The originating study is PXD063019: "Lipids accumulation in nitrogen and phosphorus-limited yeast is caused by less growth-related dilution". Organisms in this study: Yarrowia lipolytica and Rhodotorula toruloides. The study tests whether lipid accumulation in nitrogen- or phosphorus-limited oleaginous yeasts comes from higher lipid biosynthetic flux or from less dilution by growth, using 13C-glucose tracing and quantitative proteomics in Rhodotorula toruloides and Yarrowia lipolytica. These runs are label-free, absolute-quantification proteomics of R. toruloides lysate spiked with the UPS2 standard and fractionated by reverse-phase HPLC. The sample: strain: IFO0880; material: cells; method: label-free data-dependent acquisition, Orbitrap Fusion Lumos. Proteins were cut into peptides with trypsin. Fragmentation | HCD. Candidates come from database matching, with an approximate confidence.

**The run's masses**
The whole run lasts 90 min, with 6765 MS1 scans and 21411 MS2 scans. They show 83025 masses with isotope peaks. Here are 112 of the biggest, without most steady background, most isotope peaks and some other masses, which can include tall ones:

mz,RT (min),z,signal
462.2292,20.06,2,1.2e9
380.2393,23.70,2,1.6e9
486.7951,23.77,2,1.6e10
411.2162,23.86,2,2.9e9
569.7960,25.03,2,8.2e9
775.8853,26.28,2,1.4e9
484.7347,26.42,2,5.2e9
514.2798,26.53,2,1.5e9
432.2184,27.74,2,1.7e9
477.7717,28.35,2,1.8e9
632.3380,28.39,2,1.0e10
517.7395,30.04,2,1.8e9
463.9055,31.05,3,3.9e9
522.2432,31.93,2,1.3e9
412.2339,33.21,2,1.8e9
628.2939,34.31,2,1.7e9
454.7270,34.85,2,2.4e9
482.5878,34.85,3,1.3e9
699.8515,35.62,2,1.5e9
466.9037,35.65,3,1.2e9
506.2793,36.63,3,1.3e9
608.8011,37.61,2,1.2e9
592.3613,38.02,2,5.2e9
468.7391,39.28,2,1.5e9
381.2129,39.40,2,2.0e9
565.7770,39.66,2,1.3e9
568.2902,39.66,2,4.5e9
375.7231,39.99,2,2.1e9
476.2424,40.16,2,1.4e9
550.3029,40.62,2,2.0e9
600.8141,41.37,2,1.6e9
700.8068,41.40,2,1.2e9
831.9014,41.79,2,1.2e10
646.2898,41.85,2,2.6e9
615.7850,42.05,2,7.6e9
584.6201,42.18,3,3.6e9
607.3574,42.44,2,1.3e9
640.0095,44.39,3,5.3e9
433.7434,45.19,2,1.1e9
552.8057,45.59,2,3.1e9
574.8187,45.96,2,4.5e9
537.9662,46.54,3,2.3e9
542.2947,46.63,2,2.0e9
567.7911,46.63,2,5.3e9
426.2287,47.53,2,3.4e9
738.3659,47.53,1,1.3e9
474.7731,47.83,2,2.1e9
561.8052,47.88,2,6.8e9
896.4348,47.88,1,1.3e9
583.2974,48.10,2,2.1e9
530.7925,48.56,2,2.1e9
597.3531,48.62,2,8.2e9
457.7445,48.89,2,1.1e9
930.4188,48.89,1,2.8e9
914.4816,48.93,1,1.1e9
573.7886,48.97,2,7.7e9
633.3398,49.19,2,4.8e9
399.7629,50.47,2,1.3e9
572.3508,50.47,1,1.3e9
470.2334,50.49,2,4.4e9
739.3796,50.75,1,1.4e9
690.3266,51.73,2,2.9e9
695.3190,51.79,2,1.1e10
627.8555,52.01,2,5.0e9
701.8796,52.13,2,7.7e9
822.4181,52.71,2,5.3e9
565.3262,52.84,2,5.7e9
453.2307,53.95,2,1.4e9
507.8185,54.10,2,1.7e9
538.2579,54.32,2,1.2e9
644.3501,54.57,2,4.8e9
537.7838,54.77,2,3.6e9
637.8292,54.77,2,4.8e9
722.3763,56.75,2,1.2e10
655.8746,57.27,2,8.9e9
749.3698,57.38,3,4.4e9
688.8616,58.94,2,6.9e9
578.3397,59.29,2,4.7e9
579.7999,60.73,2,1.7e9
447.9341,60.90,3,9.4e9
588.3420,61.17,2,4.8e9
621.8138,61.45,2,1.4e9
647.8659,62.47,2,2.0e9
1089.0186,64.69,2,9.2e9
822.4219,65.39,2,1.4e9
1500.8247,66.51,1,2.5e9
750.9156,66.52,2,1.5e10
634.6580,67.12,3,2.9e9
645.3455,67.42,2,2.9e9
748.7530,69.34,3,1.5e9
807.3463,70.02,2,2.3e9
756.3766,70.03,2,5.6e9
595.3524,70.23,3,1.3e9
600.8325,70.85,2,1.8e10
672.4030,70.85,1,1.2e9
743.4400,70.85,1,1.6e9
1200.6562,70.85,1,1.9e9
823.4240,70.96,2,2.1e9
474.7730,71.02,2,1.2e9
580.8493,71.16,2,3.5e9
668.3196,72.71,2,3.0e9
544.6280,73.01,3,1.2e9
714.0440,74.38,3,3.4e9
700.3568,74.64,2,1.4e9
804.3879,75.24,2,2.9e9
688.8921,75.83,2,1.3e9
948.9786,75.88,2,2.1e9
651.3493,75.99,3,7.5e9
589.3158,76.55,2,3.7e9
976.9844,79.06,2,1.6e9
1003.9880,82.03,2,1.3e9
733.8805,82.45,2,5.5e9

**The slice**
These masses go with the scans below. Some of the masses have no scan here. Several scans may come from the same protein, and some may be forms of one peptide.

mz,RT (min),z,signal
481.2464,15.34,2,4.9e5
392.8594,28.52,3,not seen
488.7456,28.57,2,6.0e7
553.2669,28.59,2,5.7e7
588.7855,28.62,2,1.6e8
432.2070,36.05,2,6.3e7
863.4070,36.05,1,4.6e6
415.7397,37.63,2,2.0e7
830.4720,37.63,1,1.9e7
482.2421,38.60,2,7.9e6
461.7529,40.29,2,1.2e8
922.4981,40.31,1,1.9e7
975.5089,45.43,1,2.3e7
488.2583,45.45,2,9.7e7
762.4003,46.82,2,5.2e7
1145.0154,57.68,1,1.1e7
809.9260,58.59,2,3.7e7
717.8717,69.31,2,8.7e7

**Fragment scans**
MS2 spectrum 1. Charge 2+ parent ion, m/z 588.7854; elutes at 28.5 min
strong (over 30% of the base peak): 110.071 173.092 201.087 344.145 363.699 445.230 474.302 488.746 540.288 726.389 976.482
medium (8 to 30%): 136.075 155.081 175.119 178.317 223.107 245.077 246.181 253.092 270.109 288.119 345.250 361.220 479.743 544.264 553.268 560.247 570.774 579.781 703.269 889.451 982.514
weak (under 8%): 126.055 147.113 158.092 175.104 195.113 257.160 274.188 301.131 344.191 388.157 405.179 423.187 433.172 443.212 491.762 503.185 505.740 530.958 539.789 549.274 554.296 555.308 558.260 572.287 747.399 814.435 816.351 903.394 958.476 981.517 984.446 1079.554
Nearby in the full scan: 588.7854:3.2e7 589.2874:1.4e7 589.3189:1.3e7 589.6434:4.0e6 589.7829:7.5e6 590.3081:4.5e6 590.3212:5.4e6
Possible peptides:
1) AESYHDLSVR 99%
Source protein: FGENESH: predicted gene_8.50 protein (FGENESH: predicted gene_8.50, A0A0K3CF58)
Peak assignments: 175.119 is y1 +R | 274.188 is y2 +V | 361.220 is y3 +S | 474.302 is y4 +L | 726.389 is y6 +HD | 363.699 is y6++ | 889.451 is y7 +Y | 445.230 is y7++ | 976.482 is y8 +S | 488.746 is y8++ | 553.268 is y9++ +E | 201.087 is b2 +AE | 288.119 is b3 +S | 703.269 is b6 +YHD | 816.351 is b7 +L | 158.092 is y1-NH3 | 257.160 is y2-NH3 | 344.191 is y3-NH3 | 958.476 is y8-H2O | 479.743 is y8-H2O++ | 544.264 is y9-H2O++ | 270.109 is b3-H2O | 433.172 is b4-H2O | 984.446 is b9-H2O | 173.092 is a2 | 579.781 is precursor-H2O++ | 253.092 is internal-HD | 301.131 is internal-YH | 503.185 is internal-SYHD | 110.071 is H immonium | 136.075 is Y immonium

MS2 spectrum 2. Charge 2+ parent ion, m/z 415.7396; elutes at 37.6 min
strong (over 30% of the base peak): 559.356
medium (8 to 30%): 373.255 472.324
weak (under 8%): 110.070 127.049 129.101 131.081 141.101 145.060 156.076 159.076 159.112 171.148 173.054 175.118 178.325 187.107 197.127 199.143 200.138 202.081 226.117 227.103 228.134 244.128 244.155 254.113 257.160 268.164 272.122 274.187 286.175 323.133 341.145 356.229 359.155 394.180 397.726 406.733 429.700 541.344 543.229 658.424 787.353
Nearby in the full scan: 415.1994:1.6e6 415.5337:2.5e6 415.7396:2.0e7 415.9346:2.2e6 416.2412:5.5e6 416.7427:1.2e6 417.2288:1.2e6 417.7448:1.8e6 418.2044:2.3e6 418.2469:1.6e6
Possible peptides:
1) DGVSVVVR 99%
Source protein: BY PROTMAP: gi|342320632|gb|EGU12571.1| Endoplasmic reticulum Ca-transporting P-type ATPase [Rhodotorula glutinis ATCC 204091] (FGENESH: predicted gene_1.103, A0A0K3C6G6)
Peak assignments: 175.118 is y1 +R | 274.187 is y2 +V | 373.255 is y3 +V | 472.324 is y4 +V | 559.356 is y5 +S | 658.424 is y6 +V | 173.054 is b2 +DG | 272.122 is b3 +V | 359.155 is b4 +S | 257.160 is y2-NH3 | 356.229 is y3-NH3 | 541.344 is y5-H2O | 254.113 is b3-H2O | 341.145 is b4-H2O | 145.060 is a2 | 244.128 is a3 | 406.733 is precursor-H2O++ | 159.112 is internal-VS-CO | 171.148 is internal-VV-CO | 187.107 is internal-VS | 199.143 is internal-VV | 268.164 is internal-VSV-H2O | 286.175 is internal-VSV

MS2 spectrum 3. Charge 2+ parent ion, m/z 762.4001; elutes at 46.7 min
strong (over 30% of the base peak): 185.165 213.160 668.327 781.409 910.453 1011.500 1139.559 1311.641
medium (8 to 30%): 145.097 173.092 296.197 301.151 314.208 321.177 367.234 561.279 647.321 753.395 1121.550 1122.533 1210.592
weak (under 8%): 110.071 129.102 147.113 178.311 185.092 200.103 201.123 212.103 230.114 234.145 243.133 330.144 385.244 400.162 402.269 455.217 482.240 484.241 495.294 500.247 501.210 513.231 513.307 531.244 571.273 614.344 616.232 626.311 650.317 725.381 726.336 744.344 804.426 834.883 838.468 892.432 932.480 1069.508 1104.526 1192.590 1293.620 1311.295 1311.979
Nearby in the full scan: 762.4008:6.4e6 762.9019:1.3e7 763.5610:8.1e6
Possible peptides:
1) LVTAQTELPSYSSK 99%
Source protein: Sorting nexin-4 (FGENESH: predicted gene_2.584, A0A0K3C777)
Peak assignments: 147.113 is y1 +K | 234.145 is y2 +S | 321.177 is y3 +S | 484.241 is y4 +Y | 571.273 is y5 +S | 668.327 is y6 +P | 781.409 is y7 +L | 910.453 is y8 +E | 1011.500 is y9 +T | 1139.559 is y10 +Q | 1210.592 is y11 +A | 1311.641 is y12 +T | 213.160 is b2 +LV | 314.208 is b3 +T | 385.244 is b4 +A | 513.307 is b5 +Q | 129.102 is y1-H2O | 650.317 is y6-H2O | 1121.550 is y10-H2O | 1122.533 is y10-NH3 | 561.279 is y10-H2O++ | 1192.590 is y11-H2O | 647.321 is y12-H2O++ | 296.197 is b3-H2O | 367.234 is b4-H2O | 495.294 is b5-H2O | 725.381 is b7-H2O | 838.468 is b8-H2O | 185.165 is a2 | 753.395 is precursor-H2O++ | 145.097 is internal-TA-CO | 173.092 is internal-TA | 185.092 is internal-PS | 200.103 is internal-AQ | 201.123 is internal-VT | 212.103 is internal-QT-H2O | 230.114 is internal-QT | 243.133 is internal-EL | 301.151 is internal-TAQ

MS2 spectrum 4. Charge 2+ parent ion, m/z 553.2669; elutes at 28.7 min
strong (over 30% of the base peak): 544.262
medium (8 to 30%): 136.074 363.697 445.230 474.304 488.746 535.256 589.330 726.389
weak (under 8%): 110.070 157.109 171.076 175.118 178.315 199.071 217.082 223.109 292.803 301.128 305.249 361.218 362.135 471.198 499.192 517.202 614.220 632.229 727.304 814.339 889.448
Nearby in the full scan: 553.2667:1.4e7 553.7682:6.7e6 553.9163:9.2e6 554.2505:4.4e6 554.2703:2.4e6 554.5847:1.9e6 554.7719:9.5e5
Against scan 1, the neutral mass is about 71.04 Da lighter. The two peak together, so the shorter may have broken off the longer in the ion source. Recurring here: scan 1's y1, y3, y4, y6, y6++, y7, y7++ and y8++. Shifted by that mass: scan 1's b3 to 217.082 (b2 here), b6 to 632.229 (b5 here).
Possible peptides:
1) ESYHDLSVR 99%
Source protein: FGENESH: predicted gene_8.50 protein (FGENESH: predicted gene_8.50, A0A0K3CF58)
Peak assignments: 175.118 is y1 +R | 361.218 is y3 +SV | 474.304 is y4 +L | 589.330 is y5 +D | 726.389 is y6 +H | 363.697 is y6++ | 889.448 is y7 +Y | 445.230 is y7++ | 488.746 is y8++ +S | 217.082 is b2 +ES | 517.202 is b4 +YH | 632.229 is b5 +D | 157.109 is y1-H2O | 199.071 is b2-H2O | 362.135 is b3-H2O | 499.192 is b4-H2O | 614.220 is b5-H2O | 727.304 is b6-H2O | 814.339 is b7-H2O | 544.262 is precursor-H2O++ | 301.128 is internal-YH | 110.070 is H immonium | 136.074 is Y immonium

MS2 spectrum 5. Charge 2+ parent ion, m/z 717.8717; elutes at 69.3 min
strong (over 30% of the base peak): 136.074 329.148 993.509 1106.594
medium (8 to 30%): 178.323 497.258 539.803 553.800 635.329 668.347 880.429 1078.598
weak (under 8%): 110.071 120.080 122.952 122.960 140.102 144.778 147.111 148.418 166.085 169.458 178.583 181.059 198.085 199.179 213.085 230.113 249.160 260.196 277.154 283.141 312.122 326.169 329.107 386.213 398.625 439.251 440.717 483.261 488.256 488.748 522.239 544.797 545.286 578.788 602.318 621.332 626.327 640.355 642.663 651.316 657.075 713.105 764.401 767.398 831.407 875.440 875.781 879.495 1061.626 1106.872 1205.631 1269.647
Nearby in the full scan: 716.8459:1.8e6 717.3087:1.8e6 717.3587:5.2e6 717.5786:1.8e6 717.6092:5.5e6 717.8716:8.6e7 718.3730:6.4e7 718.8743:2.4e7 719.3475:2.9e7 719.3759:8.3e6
Possible peptides:
1) TQRPGQPDLIYF 99%
Source protein: BY PROTMAP: gi|342320632|gb|EGU12571.1| Endoplasmic reticulum Ca-transporting P-type ATPase [Rhodotorula glutinis ATCC 204091] (FGENESH: predicted gene_1.103, A0A0K3C6G6)
Peak assignments: 166.085 is y1 +F | 329.148 is y2 +Y | 767.398 is y6 | 1205.631 is y10 | 230.113 is b2 +TQ | 386.213 is b3 +R | 483.261 is b4 +P | 668.347 is b6 +GQ | 880.429 is b8 +PD | 440.717 is b8++ | 993.509 is b9 +L | 497.258 is b9++ | 1106.594 is b10 +I | 553.800 is b10++ | 1269.647 is b11 +Y | 635.329 is b11++ | 213.085 is b2-NH3 | 651.316 is b6-NH3 | 488.256 is b9-H2O++ | 488.748 is b9-NH3++ | 544.797 is b10-H2O++ | 545.286 is b10-NH3++ | 626.327 is b11-H2O++ | 640.355 is a6 | 1078.598 is a10 | 249.160 is internal-IY-CO | 277.154 is internal-IY | 283.141 is internal-PGQ | 326.169 is internal-PDL | 439.251 is internal-PDLI | 602.318 is internal-PDLIY | 120.080 is F immonium | 136.074 is Y immonium

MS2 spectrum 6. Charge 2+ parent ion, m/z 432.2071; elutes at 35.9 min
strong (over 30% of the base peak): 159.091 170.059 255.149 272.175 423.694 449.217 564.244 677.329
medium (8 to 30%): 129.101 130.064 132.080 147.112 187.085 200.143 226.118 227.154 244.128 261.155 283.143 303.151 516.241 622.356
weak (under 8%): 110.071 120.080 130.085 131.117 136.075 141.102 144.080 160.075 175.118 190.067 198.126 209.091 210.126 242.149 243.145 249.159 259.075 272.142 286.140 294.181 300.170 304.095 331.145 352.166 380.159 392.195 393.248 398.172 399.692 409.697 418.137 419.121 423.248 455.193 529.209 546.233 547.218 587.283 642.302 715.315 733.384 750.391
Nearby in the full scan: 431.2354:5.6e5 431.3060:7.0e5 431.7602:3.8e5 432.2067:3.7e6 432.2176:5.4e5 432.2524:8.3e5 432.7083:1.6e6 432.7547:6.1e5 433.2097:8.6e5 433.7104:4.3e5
Possible peptides:
1) WIDGMNK 99%
Source protein: BY PROTMAP: gi|342320632|gb|EGU12571.1| Endoplasmic reticulum Ca-transporting P-type ATPase [Rhodotorula glutinis ATCC 204091] (FGENESH: predicted gene_1.103, A0A0K3C6G6)
Peak assignments: 147.112 is y1 +K | 261.155 is y2 +N | 392.195 is y3 +M | 449.217 is y4 +G | 564.244 is y5 +D | 677.329 is y6 +I | 300.170 is b2 +WI | 129.101 is y1-H2O | 130.085 is y1-NH3 | 243.145 is y2-H2O | 244.128 is y2-NH3 | 546.233 is y5-H2O | 547.218 is y5-NH3 | 272.175 is a2 | 423.694 is precursor-NH3++ | 286.140 is internal-IDG | 304.095 is internal-DGM | 418.137 is internal-DGMN | 159.091 is W immonium

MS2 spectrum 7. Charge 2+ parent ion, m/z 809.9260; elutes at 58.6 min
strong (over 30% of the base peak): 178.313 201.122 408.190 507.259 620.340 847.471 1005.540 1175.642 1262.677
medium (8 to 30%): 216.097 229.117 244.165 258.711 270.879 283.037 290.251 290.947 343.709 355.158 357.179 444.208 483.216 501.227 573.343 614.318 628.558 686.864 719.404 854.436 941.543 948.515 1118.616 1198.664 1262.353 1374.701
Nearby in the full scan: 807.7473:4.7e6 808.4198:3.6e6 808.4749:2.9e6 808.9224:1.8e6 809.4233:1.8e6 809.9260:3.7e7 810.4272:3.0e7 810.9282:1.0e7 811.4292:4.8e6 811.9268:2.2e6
Possible peptides:
1) DLQSGLGTGAVIVM[Oxidation]NK 99%
Source protein: NADH dehydrogenase [ubiquinone] flavoprotein 1, mitochondrial (Rt10032_c05g2190, A0A511KCS3)
Peak assignments: 408.190 is y3 +M[Oxidation]NK | 507.259 is y4 +V | 620.340 is y5 +I | 719.404 is y6 +V | 847.471 is y8 +GA | 948.515 is y9 +T | 1005.540 is y10 +G | 1118.616 is y11 +L | 1175.642 is y12 +G | 1262.677 is y13 +S | 229.117 is b2 +DL | 357.179 is b3 +Q | 444.208 is b4 +S | 501.227 is b5 +G | 614.318 is b6 +L | 941.543 is y10-CH4SO | 686.864 is y14-H2O++ | 483.216 is b5-H2O | 201.122 is a2 | 216.097 is internal-QS

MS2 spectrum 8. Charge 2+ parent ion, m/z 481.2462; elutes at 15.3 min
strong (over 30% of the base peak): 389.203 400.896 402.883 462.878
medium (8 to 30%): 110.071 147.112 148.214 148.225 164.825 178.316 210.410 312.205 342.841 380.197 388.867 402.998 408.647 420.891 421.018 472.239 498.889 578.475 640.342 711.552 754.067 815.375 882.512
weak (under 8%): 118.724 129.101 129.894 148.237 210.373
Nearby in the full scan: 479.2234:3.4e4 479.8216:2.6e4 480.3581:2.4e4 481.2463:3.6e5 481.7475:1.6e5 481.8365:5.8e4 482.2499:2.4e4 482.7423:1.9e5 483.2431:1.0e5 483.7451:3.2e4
Possible peptides: no peptide assigned

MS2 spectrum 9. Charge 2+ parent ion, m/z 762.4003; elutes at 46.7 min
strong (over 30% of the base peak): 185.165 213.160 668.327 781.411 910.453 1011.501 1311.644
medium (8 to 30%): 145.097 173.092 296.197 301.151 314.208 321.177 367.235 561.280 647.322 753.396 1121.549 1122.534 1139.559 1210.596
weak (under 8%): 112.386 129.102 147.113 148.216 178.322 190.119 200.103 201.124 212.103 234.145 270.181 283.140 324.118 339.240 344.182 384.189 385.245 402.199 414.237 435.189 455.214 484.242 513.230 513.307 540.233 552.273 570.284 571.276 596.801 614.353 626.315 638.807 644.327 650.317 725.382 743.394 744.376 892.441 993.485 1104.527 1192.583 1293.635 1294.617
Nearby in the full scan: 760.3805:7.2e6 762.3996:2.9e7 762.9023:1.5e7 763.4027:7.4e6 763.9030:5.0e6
The same precursor as scan 3 and at about the same time. The peaks in common include scan 3's y5, y6, y7, y8, y9, y10, y11 and y12.
Possible peptides:
1) LVTAQTELPSYSSK 99%
Source protein: Sorting nexin-4 (FGENESH: predicted gene_2.584, A0A0K3C777)
Peak assignments: 147.113 is y1 +K | 234.145 is y2 +S | 321.177 is y3 +S | 484.242 is y4 +Y | 571.276 is y5 +S | 668.327 is y6 +P | 781.411 is y7 +L | 910.453 is y8 +E | 1011.501 is y9 +T | 1139.559 is y10 +Q | 570.284 is y10++ | 1210.596 is y11 +A | 1311.644 is y12 +T | 213.160 is b2 +LV | 314.208 is b3 +T | 385.245 is b4 +A | 513.307 is b5 +Q | 614.353 is b6 +T | 743.394 is b7 +E | 129.102 is y1-H2O | 650.317 is y6-H2O | 892.441 is y8-H2O | 993.485 is y9-H2O | 1121.549 is y10-H2O | 1122.534 is y10-NH3 | 561.280 is y10-H2O++ | 1192.583 is y11-H2O | 596.801 is y11-H2O++ | 1293.635 is y12-H2O | 1294.617 is y12-NH3 | 647.322 is y12-H2O++ | 296.197 is b3-H2O | 367.235 is b4-H2O | 725.382 is b7-H2O | 185.165 is a2 | 753.396 is precursor-H2O++ | 145.097 is internal-TA-CO | 173.092 is internal-TA | 200.103 is internal-AQ | 201.124 is internal-VT | 283.140 is internal-TAQ-H2O | 301.151 is internal-TAQ | 344.182 is internal-TEL | 402.199 is internal-TAQT | 435.189 is internal-PSYS

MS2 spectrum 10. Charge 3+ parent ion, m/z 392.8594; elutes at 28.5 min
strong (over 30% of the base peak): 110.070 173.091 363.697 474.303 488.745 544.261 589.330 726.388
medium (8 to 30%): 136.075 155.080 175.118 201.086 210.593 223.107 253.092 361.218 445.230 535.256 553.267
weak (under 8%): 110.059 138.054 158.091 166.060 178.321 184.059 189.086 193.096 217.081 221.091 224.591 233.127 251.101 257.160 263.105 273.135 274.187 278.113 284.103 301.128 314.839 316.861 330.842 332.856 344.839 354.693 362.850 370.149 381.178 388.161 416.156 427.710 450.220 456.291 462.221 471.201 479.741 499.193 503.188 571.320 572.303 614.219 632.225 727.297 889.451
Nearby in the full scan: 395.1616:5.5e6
The same neutral mass as scan 1, in a different charge state and at about the same time. Recurring here: scan 1's y3, y4, y6, y6++, y7, y7++, y8++ and y9++.
Possible peptides:
1) AESYHDLSVR 99%
Source protein: FGENESH: predicted gene_8.50 protein (FGENESH: predicted gene_8.50, A0A0K3CF58)
Peak assignments: 175.118 is y1 +R | 274.187 is y2 +V | 361.218 is y3 +S | 474.303 is y4 +L | 589.330 is y5 +D | 726.388 is y6 +H | 363.697 is y6++ | 889.451 is y7 +Y | 445.230 is y7++ | 488.745 is y8++ +S | 553.267 is y9++ +E | 201.086 is b2 +AE | 158.091 is y1-NH3 | 257.160 is y2-NH3 | 456.291 is y4-H2O | 571.320 is y5-H2O | 572.303 is y5-NH3 | 354.693 is y6-H2O++ | 479.741 is y8-H2O++ | 544.261 is y9-H2O++ | 173.091 is a2 | 189.086 is internal-ES-CO | 217.081 is internal-ES | 223.107 is internal-SY-CO | 251.101 is internal-SY | 253.092 is internal-HD | 273.135 is internal-YH-CO | 301.128 is internal-YH | 370.149 is internal-SYH-H2O | 388.161 is internal-SYH | 416.156 is internal-YHD | 503.188 is internal-SYHD | 110.070 is H immonium | 136.075 is Y immonium

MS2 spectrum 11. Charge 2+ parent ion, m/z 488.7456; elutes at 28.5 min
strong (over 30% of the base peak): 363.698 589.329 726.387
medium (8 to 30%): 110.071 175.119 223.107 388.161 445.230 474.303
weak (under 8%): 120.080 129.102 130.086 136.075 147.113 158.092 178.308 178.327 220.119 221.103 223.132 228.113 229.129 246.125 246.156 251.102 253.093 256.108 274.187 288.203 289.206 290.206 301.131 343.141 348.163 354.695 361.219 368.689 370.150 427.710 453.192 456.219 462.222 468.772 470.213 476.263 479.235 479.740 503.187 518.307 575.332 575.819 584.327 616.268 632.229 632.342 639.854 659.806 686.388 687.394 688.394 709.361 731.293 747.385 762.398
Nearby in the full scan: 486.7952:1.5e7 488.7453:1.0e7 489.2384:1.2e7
Compared with scan 4, the neutral mass is about 129.04 Da lighter. The two peak together, so the shorter may have broken off the longer in the ion source. Shared peaks include scan 4's y1, y3, y4, y5, y6, y6++ and y7++. Shifted by that mass: scan 4's b4 to 388.161 (b3 here), b5 to 503.187 (b4 here).
Possible peptides:
1) SYHDLSVR 99%
Source protein: FGENESH: predicted gene_8.50 protein (FGENESH: predicted gene_8.50, A0A0K3CF58)
Peak assignments: 175.119 is y1 +R | 274.187 is y2 +V | 361.219 is y3 +S | 474.303 is y4 +L | 589.329 is y5 +D | 726.387 is y6 +H | 363.698 is y6++ | 445.230 is y7++ +Y | 251.102 is b2 +SY | 388.161 is b3 +H | 503.187 is b4 +D | 616.268 is b5 +L | 158.092 is y1-NH3 | 709.361 is y6-NH3 | 354.695 is y6-H2O++ | 370.150 is b3-H2O | 223.107 is a2 | 479.740 is precursor-H2O++ | 253.093 is internal-HD | 301.131 is internal-YH | 110.071 is H immonium | 136.075 is Y immonium

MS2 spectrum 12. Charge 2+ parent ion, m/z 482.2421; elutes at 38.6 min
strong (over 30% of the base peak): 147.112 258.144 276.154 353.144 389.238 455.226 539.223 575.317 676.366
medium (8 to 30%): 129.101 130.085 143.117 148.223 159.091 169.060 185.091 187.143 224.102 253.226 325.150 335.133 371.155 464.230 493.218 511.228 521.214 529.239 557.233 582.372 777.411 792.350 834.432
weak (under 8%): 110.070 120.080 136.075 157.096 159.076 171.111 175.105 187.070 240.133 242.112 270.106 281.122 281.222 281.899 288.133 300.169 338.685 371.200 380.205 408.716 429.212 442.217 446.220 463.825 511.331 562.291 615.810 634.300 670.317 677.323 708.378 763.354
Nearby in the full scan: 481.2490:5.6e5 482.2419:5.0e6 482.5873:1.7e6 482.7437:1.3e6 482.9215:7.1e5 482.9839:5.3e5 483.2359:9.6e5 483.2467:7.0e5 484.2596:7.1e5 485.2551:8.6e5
Possible peptides:
1) EGTTWLEK 99%
Source protein: NADH dehydrogenase [ubiquinone] flavoprotein 1, mitochondrial (Rt10032_c05g2190, A0A511KCS3)
Peak assignments: 147.112 is y1 +K | 276.154 is y2 +E | 389.238 is y3 +L | 575.317 is y4 +W | 676.366 is y5 +T | 338.685 is y5++ | 777.411 is y6 +T | 834.432 is y7 +G | 187.070 is b2 +EG | 129.101 is y1-H2O | 130.085 is y1-NH3 | 258.144 is y2-H2O | 380.205 is y6-H2O++ | 408.716 is y7-H2O++ | 169.060 is b2-H2O | 270.106 is b3-H2O | 371.155 is b4-H2O | 557.233 is b5-H2O | 670.317 is b6-H2O | 159.076 is a2 | 288.133 is internal-TW | 300.169 is internal-WL | 429.212 is internal-WLE | 159.091 is W immonium

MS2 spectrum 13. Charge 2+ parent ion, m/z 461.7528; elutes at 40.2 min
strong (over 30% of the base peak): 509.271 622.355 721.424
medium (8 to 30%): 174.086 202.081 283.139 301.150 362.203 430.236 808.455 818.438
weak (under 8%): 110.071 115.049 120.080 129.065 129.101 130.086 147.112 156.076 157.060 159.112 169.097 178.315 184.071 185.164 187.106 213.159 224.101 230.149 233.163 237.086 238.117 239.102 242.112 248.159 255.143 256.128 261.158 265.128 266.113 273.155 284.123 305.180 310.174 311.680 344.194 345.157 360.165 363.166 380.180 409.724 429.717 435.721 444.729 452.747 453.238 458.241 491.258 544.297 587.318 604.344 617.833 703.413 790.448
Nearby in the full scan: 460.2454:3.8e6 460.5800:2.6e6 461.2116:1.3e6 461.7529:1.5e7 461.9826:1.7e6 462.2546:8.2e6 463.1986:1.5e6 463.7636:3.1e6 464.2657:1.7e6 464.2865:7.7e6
Possible peptides:
1) NSVLFGGTK 99%
Source protein: BY PROTMAP: gi|342320632|gb|EGU12571.1| Endoplasmic reticulum Ca-transporting P-type ATPase [Rhodotorula glutinis ATCC 204091] (FGENESH: predicted gene_1.103, A0A0K3C6G6)
Peak assignments: 147.112 is y1 +K | 248.159 is y2 +T | 305.180 is y3 +G | 362.203 is y4 +G | 509.271 is y5 +F | 622.355 is y6 +L | 311.680 is y6++ | 721.424 is y7 +V | 808.455 is y8 +S | 202.081 is b2 +NS | 301.150 is b3 +V | 129.101 is y1-H2O | 130.086 is y1-NH3 | 230.149 is y2-H2O | 344.194 is y4-H2O | 491.258 is y5-H2O | 604.344 is y6-H2O | 703.413 is y7-H2O | 790.448 is y8-H2O | 184.071 is b2-H2O | 283.139 is b3-H2O | 284.123 is b3-NH3 | 174.086 is a2 | 273.155 is a3 | 452.747 is precursor-H2O++ | 453.238 is precursor-NH3++ | 115.049 is internal-GG | 159.112 is internal-SV-CO | 169.097 is internal-SV-H2O | 185.164 is internal-VL-CO | 187.106 is internal-SV | 213.159 is internal-VL | 233.163 is internal-LF-CO | 261.158 is internal-LF | 363.166 is internal-FGGT | 120.080 is F immonium

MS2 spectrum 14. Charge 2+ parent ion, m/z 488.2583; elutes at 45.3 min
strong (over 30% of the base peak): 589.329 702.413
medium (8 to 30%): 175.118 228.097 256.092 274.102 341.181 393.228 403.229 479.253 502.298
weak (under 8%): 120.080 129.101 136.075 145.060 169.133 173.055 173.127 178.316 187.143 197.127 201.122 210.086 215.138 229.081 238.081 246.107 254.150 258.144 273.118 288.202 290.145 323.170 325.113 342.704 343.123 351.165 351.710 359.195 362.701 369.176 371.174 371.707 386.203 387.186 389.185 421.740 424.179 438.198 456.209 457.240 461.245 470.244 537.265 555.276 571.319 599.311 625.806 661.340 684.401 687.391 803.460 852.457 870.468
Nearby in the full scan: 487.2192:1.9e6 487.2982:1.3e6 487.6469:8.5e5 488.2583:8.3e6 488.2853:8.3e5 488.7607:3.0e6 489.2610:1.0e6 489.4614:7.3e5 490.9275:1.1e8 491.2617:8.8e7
Possible peptides:
1) DGTLSVIDR 99%
Source protein: FGENESH: predicted gene_8.50 protein (FGENESH: predicted gene_8.50, A0A0K3CF58)
Peak assignments: 175.118 is y1 +R | 290.145 is y2 +D | 403.229 is y3 +I | 502.298 is y4 +V | 589.329 is y5 +S | 702.413 is y6 +L | 351.710 is y6++ | 803.460 is y7 +T | 173.055 is b2 +DG | 274.102 is b3 +T | 387.186 is b4 +L | 273.118 is y2-NH3 | 386.203 is y3-NH3 | 571.319 is y5-H2O | 684.401 is y6-H2O | 342.704 is y6-H2O++ | 393.228 is y7-H2O++ | 421.740 is y8-H2O++ | 256.092 is b3-H2O | 369.176 is b4-H2O | 456.209 is b5-H2O | 555.276 is b6-H2O | 145.060 is a2 | 246.107 is a3 | 479.253 is precursor-H2O++ | 173.127 is internal-LS-CO | 187.143 is internal-TL-CO | 197.127 is internal-TL-H2O | 201.122 is internal-LS | 215.138 is internal-TL

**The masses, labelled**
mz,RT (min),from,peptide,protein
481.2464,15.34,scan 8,no label,-
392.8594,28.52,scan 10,AESYHDLSVR,FGENESH: predicted gene_8.50 protein (A0A0K3CF58)
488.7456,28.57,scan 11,SYHDLSVR,FGENESH: predicted gene_8.50 protein (A0A0K3CF58)
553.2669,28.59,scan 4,ESYHDLSVR,FGENESH: predicted gene_8.50 protein (A0A0K3CF58)
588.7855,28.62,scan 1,AESYHDLSVR,FGENESH: predicted gene_8.50 protein (A0A0K3CF58)
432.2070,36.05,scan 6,WIDGMNK,BY PROTMAP: gi|342320632|gb|EGU12571.1| Endoplasmic reticulum Ca-transporting P-type ATPase [Rhodotorula glutinis ATCC 204091] (A0A0K3C6G6)
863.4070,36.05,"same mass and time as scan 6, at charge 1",WIDGMNK,BY PROTMAP: gi|342320632|gb|EGU12571.1| Endoplasmic reticulum Ca-transporting P-type ATPase [Rhodotorula glutinis ATCC 204091] (A0A0K3C6G6)
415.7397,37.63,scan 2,DGVSVVVR,BY PROTMAP: gi|342320632|gb|EGU12571.1| Endoplasmic reticulum Ca-transporting P-type ATPase [Rhodotorula glutinis ATCC 204091] (A0A0K3C6G6)
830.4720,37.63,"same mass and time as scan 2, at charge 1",DGVSVVVR,BY PROTMAP: gi|342320632|gb|EGU12571.1| Endoplasmic reticulum Ca-transporting P-type ATPase [Rhodotorula glutinis ATCC 204091] (A0A0K3C6G6)
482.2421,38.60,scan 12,EGTTWLEK,"NADH dehydrogenase [ubiquinone] flavoprotein 1, mitochondrial (A0A511KCS3)"
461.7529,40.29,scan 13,NSVLFGGTK,BY PROTMAP: gi|342320632|gb|EGU12571.1| Endoplasmic reticulum Ca-transporting P-type ATPase [Rhodotorula glutinis ATCC 204091] (A0A0K3C6G6)
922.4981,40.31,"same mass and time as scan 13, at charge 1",NSVLFGGTK,BY PROTMAP: gi|342320632|gb|EGU12571.1| Endoplasmic reticulum Ca-transporting P-type ATPase [Rhodotorula glutinis ATCC 204091] (A0A0K3C6G6)
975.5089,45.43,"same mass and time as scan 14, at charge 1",DGTLSVIDR,FGENESH: predicted gene_8.50 protein (A0A0K3CF58)
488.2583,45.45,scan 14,DGTLSVIDR,FGENESH: predicted gene_8.50 protein (A0A0K3CF58)
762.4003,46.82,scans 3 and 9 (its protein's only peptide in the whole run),LVTAQTELPSYSSK,Sorting nexin-4 (A0A0K3C777) (rests on one peptide)
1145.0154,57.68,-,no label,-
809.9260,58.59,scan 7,DLQSGLGTGAVIVM[Oxidation]NK,"NADH dehydrogenase [ubiquinone] flavoprotein 1, mitochondrial (A0A511KCS3)"
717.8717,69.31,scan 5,TQRPGQPDLIYF,BY PROTMAP: gi|342320632|gb|EGU12571.1| Endoplasmic reticulum Ca-transporting P-type ATPase [Rhodotorula glutinis ATCC 204091] (A0A0K3C6G6)

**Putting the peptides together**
- Scans 1, 4, 10, 11 and 14: 4 peptides of FGENESH: predicted gene_8.50 protein (FGENESH: predicted gene_8.50, A0A0K3CF58). These scans cover residues 632-640 and 1506-1515 of its 1583 residues.
- Scans 2, 5, 6 and 13: 4 peptides of BY PROTMAP: gi|342320632|gb|EGU12571.1| Endoplasmic reticulum Ca-transporting P-type ATPase [Rhodotorula glutinis ATCC 204091] (FGENESH: predicted gene_1.103, A0A0K3C6G6). These scans cover residues 190-201, 411-419, 648-655 and 725-731 of its 1978 residues.
- Scans 7 and 12: 2 peptides of NADH dehydrogenase [ubiquinone] flavoprotein 1, mitochondrial (Rt10032_c05g2190, A0A511KCS3). These scans cover residues 362-377 and 405-412 of its 518 residues.